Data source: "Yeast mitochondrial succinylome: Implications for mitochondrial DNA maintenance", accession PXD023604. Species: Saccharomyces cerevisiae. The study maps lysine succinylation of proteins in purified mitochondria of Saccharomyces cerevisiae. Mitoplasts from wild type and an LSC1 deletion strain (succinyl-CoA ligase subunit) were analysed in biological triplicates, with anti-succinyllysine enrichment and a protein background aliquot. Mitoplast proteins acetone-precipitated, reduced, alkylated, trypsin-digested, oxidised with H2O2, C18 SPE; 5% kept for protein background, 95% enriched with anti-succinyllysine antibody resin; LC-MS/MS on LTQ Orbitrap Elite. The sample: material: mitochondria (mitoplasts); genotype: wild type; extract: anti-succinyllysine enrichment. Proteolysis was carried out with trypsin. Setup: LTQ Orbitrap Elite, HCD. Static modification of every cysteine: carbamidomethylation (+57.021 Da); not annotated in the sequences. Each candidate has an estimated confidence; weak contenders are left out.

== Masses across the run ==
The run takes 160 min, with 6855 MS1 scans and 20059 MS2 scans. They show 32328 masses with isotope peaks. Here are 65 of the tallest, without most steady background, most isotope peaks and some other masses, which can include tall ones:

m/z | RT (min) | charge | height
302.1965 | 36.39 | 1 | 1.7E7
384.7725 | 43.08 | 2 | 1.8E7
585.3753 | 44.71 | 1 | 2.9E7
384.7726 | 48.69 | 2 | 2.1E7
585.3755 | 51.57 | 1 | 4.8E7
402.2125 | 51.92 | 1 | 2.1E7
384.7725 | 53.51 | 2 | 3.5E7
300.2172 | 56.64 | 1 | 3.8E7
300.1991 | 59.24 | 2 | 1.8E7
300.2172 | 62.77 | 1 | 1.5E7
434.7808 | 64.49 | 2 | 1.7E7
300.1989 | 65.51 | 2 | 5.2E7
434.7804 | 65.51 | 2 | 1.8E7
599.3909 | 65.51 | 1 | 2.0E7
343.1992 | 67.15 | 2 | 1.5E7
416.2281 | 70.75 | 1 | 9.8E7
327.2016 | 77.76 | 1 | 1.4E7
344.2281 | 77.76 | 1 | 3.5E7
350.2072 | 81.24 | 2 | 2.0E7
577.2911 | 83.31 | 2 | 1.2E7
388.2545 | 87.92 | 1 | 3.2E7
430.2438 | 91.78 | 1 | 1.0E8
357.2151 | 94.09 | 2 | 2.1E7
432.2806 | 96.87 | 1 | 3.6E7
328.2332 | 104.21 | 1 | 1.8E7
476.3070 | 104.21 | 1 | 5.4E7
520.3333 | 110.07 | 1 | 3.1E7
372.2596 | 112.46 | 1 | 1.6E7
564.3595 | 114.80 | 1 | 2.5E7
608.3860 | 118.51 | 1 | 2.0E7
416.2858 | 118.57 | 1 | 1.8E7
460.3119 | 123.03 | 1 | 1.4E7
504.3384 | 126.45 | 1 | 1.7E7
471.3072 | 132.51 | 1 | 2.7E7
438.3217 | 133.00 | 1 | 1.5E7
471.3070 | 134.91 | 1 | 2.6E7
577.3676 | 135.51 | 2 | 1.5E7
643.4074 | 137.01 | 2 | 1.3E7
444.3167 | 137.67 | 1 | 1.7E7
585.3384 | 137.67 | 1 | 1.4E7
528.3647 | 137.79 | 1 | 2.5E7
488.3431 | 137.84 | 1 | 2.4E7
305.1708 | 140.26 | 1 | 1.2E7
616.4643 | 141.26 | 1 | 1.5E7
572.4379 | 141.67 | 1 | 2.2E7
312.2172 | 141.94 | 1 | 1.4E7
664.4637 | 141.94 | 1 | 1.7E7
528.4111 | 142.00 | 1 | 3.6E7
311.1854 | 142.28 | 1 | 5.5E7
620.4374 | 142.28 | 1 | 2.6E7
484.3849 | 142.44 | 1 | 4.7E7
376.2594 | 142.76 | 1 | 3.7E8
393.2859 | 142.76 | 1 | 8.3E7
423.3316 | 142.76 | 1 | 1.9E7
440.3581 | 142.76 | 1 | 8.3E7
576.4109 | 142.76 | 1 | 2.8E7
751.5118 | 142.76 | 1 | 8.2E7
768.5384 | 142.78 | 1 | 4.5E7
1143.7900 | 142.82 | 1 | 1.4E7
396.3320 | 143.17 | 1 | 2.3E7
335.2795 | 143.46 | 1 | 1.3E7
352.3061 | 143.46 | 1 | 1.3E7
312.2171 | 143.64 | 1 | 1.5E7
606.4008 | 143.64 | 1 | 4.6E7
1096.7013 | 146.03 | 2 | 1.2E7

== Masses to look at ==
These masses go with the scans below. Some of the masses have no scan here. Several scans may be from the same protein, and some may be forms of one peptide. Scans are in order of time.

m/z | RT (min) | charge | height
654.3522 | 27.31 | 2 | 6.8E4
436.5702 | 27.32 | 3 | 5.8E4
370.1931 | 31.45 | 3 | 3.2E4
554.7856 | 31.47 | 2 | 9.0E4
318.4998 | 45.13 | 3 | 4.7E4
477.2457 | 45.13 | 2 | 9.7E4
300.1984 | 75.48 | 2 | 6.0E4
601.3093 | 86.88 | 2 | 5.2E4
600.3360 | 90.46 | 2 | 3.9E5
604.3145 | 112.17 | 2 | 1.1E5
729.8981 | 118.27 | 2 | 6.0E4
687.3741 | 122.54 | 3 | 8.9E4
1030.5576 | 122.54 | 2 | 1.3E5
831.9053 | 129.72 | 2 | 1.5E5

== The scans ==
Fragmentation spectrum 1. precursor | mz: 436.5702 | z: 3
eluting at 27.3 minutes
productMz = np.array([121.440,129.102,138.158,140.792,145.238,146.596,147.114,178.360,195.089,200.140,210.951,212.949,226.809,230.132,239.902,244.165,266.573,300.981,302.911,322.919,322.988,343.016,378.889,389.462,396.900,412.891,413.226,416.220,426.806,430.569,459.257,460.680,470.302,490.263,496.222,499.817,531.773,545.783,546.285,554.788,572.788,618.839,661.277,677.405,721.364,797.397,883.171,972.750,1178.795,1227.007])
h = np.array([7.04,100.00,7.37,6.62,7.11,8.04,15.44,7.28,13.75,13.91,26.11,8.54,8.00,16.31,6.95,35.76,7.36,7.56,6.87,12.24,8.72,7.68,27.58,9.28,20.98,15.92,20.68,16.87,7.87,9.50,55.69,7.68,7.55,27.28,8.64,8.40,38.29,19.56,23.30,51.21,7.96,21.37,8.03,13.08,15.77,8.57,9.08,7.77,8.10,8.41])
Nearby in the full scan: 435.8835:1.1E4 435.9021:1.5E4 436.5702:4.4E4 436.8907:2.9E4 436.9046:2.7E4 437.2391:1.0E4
Peaks accounted for: 129.102 = y1-18, 147.114 = y1, 200.140 = b2, 230.132 = y5^2+, 412.891 = y12^3+, 413.226 = y12^3+ isotope, 416.220 = b4, 430.569 = precursor-18^3+, 459.257 = y5, 490.263 = y10^2+, 545.783 = b11^2+, 546.285 = y11-17^2+, 554.788 = y11^2+, 572.788 = b12-17^2+, 618.839 = y12^2+, 721.364 = b7
Peptide matches:
#1 AKESTGFKPGSAK, 0.99
From: Cytochrome c isoform 2 (CYC7, P00045)

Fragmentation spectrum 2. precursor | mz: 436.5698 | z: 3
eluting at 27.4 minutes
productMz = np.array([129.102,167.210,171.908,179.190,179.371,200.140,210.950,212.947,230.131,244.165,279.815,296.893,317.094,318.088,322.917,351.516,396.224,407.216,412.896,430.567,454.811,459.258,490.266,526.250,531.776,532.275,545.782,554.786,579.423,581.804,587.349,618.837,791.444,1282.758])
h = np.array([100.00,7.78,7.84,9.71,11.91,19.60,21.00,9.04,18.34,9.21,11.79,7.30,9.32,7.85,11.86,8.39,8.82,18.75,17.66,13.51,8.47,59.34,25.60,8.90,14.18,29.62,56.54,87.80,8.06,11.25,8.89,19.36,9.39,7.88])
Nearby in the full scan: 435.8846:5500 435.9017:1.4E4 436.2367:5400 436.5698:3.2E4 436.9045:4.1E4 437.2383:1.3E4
The same precursor as scan 1 and at about the same time. Recurring here: scan 1's b2, b11^2+, y5, y5^2+, y10^2+, y11^2+ and y12^2+.
Peaks accounted for: 129.102 = y1-18, 200.140 = b2, 230.131 = y5^2+, 396.224 = y8^2+, 430.567 = precursor-18^3+, 459.258 = y5, 490.266 = y10^2+, 545.782 = b11^2+, 554.786 = y11^2+, 587.349 = y6, 618.837 = y12^2+, 791.444 = y8
Peptide matches:
#1 AKESTGFKPGSAK, 0.99
From: Cytochrome c isoform 2 (CYC7, P00045)

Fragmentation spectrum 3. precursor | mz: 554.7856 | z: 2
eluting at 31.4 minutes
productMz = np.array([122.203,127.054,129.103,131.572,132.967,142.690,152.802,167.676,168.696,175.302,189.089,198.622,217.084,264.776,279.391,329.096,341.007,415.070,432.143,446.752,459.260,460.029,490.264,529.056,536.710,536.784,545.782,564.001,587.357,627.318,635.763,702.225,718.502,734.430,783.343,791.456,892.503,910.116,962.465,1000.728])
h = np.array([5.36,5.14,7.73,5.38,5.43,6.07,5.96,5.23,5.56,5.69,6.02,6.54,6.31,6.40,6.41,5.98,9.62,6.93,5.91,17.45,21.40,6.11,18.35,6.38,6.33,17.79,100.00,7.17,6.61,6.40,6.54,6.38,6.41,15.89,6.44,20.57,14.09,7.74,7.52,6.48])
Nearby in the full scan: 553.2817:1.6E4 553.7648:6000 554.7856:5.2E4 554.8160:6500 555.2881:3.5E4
Against scan 2, the neutral mass is about 199.13 Da lighter. The peaks in common include scan 2's y5, y6, y8 and y10^2+.
Peaks accounted for: 129.103 = y1-18, 189.089 = a2, 217.084 = b2, 446.752 = y9^2+, 459.260 = y5, 490.264 = y10^2+, 545.782 = precursor-18^2+, 587.357 = y6, 734.430 = y7, 791.456 = y8, 892.503 = y9, 962.465 = b10
Peptide matches:
#1 ESTGFKPGSAK, 0.99
From: Cytochrome c isoform 2 (CYC7, P00045)

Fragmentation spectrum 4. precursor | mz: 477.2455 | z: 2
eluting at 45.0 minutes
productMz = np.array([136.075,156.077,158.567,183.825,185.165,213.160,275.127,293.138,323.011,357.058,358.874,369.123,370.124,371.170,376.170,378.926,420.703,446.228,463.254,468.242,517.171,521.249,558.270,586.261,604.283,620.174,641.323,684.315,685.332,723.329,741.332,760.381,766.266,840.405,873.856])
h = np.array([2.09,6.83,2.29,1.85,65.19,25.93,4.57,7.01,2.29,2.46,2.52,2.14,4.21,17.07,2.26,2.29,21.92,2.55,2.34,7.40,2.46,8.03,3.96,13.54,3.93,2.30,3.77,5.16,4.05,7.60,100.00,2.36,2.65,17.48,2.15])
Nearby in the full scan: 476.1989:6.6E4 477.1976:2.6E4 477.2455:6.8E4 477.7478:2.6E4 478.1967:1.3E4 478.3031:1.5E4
Peaks accounted for: 136.075 = imm. Y, 156.077 = y1, 185.165 = a2, 213.160 = b2, 275.127 = y2-18, 293.138 = y2, 371.170 = y5^2+, 420.703 = y6^2+, 468.242 = precursor-18^2+, 521.249 = y3, 586.261 = int. GYK[Succinyl]H, 684.315 = y4, 741.332 = y5, 840.405 = y6
Peptide matches:
#1 LVGYK[Succinyl]HH, 0.99
From: ATP synthase subunit g, mitochondrial (ATP20, Q12233)

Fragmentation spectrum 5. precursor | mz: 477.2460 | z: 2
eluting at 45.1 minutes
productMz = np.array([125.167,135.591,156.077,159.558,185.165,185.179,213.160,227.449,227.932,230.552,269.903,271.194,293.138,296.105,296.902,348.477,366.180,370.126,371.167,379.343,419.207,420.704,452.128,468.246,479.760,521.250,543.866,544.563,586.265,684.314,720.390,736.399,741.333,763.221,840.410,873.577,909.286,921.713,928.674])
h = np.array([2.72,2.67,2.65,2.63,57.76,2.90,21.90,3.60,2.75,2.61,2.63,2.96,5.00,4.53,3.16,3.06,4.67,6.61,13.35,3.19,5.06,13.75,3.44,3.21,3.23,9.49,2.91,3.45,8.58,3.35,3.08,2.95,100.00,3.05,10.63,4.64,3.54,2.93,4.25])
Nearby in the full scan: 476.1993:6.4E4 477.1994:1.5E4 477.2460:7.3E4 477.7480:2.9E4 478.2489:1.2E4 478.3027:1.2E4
Same precursor as scan 4 and at about the same time. Shared peaks include scan 4's y1, y2, y3, y4, y5, y5^2+, y6 and y6^2+.
Peaks accounted for: 156.077 = y1, 185.165 = a2, 213.160 = b2, 293.138 = y2, 366.180 = int. K[Succinyl]H, 371.167 = y5^2+, 420.704 = y6^2+, 468.246 = precursor-18^2+, 521.250 = y3, 586.265 = int. GYK[Succinyl]H, 684.314 = y4, 741.333 = y5, 840.410 = y6
Peptide matches:
#1 LVGYK[Succinyl]HH, 0.99
From: ATP synthase subunit g, mitochondrial (ATP20, Q12233)

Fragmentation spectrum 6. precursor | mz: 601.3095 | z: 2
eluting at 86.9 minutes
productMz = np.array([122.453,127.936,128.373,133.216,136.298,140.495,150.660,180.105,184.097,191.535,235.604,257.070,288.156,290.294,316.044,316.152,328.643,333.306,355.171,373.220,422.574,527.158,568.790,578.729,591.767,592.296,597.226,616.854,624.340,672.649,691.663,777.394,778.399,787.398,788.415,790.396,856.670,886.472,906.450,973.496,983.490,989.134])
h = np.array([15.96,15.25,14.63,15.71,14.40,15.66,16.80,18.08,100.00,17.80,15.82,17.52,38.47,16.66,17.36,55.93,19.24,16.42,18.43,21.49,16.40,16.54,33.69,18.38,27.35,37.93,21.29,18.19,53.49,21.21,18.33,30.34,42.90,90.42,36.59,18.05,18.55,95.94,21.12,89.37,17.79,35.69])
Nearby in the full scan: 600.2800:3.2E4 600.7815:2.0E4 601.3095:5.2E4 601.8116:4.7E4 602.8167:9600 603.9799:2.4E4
Peaks accounted for: 288.156 = a2, 316.152 = b2, 592.296 = precursor-18^2+, 624.340 = y5, 787.398 = y6, 886.472 = y7, 973.496 = y8
Peptide matches:
#1 K[Succinyl]SVYSNLYK, 0.90
From: ATP synthase subunit g, mitochondrial (ATP20, Q12233)

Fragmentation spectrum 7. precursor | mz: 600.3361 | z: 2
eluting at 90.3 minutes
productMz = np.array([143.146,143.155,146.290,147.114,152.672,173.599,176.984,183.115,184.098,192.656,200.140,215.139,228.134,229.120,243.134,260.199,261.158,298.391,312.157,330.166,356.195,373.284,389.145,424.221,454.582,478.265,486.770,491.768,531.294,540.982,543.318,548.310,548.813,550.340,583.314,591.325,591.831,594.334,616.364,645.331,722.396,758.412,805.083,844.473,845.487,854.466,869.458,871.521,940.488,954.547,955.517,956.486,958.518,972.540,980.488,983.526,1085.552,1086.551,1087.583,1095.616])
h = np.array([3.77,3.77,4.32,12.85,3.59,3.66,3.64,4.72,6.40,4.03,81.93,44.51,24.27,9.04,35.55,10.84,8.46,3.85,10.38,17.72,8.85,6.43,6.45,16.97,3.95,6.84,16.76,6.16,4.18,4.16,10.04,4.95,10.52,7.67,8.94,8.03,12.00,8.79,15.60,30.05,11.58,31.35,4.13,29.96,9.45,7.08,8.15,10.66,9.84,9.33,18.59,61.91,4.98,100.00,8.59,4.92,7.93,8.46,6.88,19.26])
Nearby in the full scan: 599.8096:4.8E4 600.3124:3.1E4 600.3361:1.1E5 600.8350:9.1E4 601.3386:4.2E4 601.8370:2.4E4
Peaks accounted for: 147.114 = y1, 200.140 = a2, 215.139 = int. EL-28, 228.134 = b2, 243.134 = int. EL, 260.199 = y2, 356.195 = b3, 373.284 = y3, 478.265 = y7-17^2+, 486.770 = y7^2+, 543.318 = y8^2+, 591.325 = precursor-18^2+, 591.831 = precursor-17^2+, 616.364 = y5, 844.473 = y6, 940.488 = b7, 954.547 = y7-18, 955.517 = y7-17, 972.540 = y7
Peptide matches:
#1 NIQK[Succinyl]NELLK, 0.99
From: ATP synthase subunit g, mitochondrial (ATP20, Q12233)

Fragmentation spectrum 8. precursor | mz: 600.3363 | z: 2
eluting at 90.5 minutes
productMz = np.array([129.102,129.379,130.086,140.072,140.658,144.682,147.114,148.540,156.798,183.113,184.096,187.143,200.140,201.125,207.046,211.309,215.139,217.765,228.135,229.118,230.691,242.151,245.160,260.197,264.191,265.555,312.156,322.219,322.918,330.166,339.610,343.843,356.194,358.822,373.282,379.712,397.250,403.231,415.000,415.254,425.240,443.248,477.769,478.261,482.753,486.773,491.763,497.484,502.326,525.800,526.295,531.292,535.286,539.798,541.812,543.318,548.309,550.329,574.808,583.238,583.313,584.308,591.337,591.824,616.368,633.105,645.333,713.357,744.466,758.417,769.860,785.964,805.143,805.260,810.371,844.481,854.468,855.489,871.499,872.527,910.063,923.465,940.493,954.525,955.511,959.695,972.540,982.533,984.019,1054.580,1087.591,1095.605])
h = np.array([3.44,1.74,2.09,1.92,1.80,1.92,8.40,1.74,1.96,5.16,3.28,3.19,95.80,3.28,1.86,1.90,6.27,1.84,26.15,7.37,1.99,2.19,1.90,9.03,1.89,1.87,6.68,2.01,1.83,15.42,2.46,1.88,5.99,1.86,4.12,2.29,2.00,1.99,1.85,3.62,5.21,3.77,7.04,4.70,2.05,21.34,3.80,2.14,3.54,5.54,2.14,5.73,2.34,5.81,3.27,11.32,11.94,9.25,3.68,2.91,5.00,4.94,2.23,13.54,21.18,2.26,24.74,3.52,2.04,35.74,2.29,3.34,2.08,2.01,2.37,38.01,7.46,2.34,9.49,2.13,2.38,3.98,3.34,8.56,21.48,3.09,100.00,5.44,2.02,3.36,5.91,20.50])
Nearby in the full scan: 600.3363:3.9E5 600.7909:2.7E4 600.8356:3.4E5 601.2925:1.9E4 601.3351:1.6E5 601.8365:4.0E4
Same precursor as scan 7 and at about the same time. The peaks in common include scan 7's y1, y2, y3, y5, y6, y7, y7^2+ and y8^2+.
Peaks accounted for: 129.102 = y1-18, 130.086 = y1-17, 147.114 = y1, 200.140 = a2, 228.135 = b2, 242.151 = int. IQ, 260.197 = y2, 356.194 = b3, 373.282 = y3, 477.769 = y7-18^2+, 478.261 = y7-17^2+, 486.773 = y7^2+, 502.326 = y4, 543.318 = y8^2+, 584.308 = b4, 591.337 = precursor-18^2+, 591.824 = precursor-17^2+, 616.368 = y5, 810.371 = b6-17, 844.481 = y6, 954.525 = y7-18, 955.511 = y7-17, 972.540 = y7
Peptide matches:
#1 NIQK[Succinyl]NELLK, 0.99
From: ATP synthase subunit g, mitochondrial (ATP20, Q12233)

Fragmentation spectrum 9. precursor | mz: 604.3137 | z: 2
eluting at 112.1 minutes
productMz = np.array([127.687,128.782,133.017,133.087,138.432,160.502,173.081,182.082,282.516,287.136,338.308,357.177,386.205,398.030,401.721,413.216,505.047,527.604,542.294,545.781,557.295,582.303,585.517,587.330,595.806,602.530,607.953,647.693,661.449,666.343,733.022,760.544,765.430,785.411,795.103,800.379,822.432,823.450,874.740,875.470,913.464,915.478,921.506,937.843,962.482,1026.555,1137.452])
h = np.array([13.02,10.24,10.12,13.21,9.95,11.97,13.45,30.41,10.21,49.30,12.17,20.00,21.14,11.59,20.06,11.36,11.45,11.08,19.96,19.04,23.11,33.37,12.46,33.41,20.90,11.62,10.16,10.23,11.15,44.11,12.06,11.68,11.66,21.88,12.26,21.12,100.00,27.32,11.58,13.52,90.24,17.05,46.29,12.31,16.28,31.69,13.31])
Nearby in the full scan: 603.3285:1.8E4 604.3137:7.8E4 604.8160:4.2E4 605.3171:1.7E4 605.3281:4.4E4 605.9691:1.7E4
Peaks accounted for: 182.082 = y1, 357.177 = b4, 545.781 = y9-18^2+, 557.295 = b6, 595.806 = precursor-17^2+, 785.411 = b7, 913.464 = b8, 962.482 = y7-18, 1026.555 = b9
Peptide matches:
#1 VGAEISK[Succinyl]QIY, 0.90
From: ATP synthase subunit g, mitochondrial (ATP20, Q12233)

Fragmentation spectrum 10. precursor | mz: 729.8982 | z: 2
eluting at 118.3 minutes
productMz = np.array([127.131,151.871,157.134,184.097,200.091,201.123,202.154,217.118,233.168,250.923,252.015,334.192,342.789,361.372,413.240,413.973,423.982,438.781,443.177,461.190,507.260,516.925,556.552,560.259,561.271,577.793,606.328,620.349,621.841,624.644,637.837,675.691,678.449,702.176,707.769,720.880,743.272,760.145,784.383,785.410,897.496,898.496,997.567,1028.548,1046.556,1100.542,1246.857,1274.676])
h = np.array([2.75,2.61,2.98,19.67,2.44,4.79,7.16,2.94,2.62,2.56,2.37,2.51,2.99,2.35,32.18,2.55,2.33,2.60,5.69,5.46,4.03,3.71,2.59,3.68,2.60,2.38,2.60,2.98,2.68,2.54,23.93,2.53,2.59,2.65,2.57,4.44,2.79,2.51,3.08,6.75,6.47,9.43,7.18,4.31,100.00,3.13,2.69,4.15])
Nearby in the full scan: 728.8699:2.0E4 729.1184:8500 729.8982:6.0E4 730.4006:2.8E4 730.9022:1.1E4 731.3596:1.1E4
Peaks accounted for: 157.134 = a2, 201.123 = int. LS, 413.240 = b3, 507.260 = y4, 620.349 = y5, 637.837 = y10^2+, 1028.548 = y9-18, 1046.556 = y9, 1274.676 = y10
Peptide matches:
#1 ALK[Succinyl]PTEVLSCLK, 0.40
From: ATP synthase subunit g, mitochondrial (ATP20, Q12233), if the peptide is right

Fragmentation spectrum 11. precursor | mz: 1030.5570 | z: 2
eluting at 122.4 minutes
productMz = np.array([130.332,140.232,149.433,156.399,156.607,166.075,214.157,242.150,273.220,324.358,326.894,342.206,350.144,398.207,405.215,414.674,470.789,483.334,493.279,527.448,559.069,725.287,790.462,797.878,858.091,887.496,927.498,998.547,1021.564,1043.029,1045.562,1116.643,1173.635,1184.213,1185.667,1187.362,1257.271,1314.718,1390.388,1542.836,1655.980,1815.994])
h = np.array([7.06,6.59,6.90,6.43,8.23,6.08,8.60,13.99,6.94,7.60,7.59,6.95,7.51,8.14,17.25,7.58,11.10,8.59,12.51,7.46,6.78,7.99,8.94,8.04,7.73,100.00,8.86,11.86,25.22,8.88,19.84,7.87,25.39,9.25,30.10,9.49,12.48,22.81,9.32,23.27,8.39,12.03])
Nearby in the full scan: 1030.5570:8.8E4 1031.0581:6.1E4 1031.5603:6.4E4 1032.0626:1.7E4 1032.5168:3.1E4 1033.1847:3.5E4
Peaks accounted for: 214.157 = a2, 242.150 = b2, 342.206 = int. LK[Succinyl], 405.215 = b3, 493.279 = y4, 790.462 = y7, 887.496 = y8, 998.547 = y9-17, 1021.564 = precursor-18^2+, 1045.562 = b8, 1173.635 = b9, 1185.667 = y11, 1314.718 = y12, 1542.836 = y13
Peptide matches:
#1 QIYLK[Succinyl]EGLQPPTVAQFK, 0.98
From: ATP synthase subunit g, mitochondrial (ATP20, Q12233)

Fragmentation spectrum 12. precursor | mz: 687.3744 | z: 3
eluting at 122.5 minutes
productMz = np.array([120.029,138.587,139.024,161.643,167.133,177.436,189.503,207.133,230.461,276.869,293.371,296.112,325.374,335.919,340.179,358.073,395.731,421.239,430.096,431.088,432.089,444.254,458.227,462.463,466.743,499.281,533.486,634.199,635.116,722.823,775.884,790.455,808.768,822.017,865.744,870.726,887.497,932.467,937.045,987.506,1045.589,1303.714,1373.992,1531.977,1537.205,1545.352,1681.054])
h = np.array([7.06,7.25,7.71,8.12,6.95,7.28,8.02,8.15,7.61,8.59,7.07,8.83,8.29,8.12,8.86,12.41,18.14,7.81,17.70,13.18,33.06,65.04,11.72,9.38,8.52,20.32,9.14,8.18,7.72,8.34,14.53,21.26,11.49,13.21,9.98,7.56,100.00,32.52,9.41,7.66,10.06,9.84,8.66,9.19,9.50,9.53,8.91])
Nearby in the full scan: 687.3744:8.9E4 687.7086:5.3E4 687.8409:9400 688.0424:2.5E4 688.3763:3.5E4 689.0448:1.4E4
Peaks accounted for: 395.731 = y7^2+, 444.254 = y8^2+, 458.227 = b7-17^2+, 466.743 = b7^2+, 499.281 = y9-18^2+, 790.455 = y7, 887.497 = y8, 932.467 = b7
Peptide matches:
#1 QIYLK[Succinyl]EGLQPPTVAQFK, 0.60
From: ATP synthase subunit g, mitochondrial (ATP20, Q12233), if the peptide is right

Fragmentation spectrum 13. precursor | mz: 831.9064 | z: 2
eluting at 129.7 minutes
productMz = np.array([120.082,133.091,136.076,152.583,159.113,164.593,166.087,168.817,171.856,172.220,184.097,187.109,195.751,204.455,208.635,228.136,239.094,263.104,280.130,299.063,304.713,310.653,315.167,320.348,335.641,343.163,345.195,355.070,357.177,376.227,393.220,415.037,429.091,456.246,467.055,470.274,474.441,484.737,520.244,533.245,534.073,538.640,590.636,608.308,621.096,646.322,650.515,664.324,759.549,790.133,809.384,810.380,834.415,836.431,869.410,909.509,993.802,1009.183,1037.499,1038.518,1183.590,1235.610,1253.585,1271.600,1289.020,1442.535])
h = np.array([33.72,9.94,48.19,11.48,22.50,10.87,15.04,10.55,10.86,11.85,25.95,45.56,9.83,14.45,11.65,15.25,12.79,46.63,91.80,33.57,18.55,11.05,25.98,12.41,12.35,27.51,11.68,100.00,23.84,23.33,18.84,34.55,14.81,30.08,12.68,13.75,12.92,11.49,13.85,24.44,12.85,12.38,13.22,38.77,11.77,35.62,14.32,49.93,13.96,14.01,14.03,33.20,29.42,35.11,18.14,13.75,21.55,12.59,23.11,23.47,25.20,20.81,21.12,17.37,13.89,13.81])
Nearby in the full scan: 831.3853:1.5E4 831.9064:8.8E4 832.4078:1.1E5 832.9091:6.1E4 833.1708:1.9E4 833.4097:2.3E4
Peaks accounted for: 120.082 = imm. F, 136.076 = imm. Y, 159.113 = a2, 166.087 = y1, 187.109 = b2, 263.104 = y2-17, 280.130 = y2, 315.167 = int. SNL, 393.220 = y3, 520.244 = int. YK[Succinyl]Q, 533.245 = b5-18, 608.308 = y5, 646.322 = b6-18, 664.324 = b6, 809.384 = b7-18, 810.380 = b7-17, 836.431 = y6, 1037.499 = b8-18, 1253.585 = b10-17
Peptide matches:
#1 SVYSNLYK[Succinyl]QSLNF, 0.90
From: ATP synthase subunit g, mitochondrial (ATP20, Q12233)

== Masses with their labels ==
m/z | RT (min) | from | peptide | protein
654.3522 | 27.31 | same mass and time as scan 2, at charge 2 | AKESTGFKPGSAK | CYC7
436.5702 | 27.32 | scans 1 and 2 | AKESTGFKPGSAK | CYC7
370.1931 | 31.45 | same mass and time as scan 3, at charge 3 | ESTGFKPGSAK | CYC7
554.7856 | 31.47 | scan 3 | ESTGFKPGSAK | CYC7
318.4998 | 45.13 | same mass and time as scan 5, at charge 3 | LVGYK[Succinyl]HH | ATP20
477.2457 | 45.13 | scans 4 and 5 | LVGYK[Succinyl]HH | ATP20
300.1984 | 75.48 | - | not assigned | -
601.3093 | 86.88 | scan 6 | K[Succinyl]SVYSNLYK | ATP20
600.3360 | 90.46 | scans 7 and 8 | NIQK[Succinyl]NELLK | ATP20
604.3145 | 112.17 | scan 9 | VGAEISK[Succinyl]QIY | ATP20
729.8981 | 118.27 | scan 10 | ALK[Succinyl]PTEVLSCLK (only a guess) | ATP20, if the peptide is right
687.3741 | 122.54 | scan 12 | QIYLK[Succinyl]EGLQPPTVAQFK (uncertain) | ATP20, if the peptide is right
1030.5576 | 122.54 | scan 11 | QIYLK[Succinyl]EGLQPPTVAQFK | ATP20
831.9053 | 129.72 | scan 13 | SVYSNLYK[Succinyl]QSLNF | ATP20

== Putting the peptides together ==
- Scans 1, 2 and 3: 2 peptides of Cytochrome c isoform 2 (CYC7, P00045). These scans cover residues 2-14 of its 113 residues.
- Scans 4, 5, 6, 7, 8, 9, 11 and 13: 6 peptides of ATP synthase subunit g, mitochondrial (ATP20, Q12233). These scans cover residues 29-65, 78-86 and 109-115 of its 115 residues. Scans 10 and 12 may belong here too.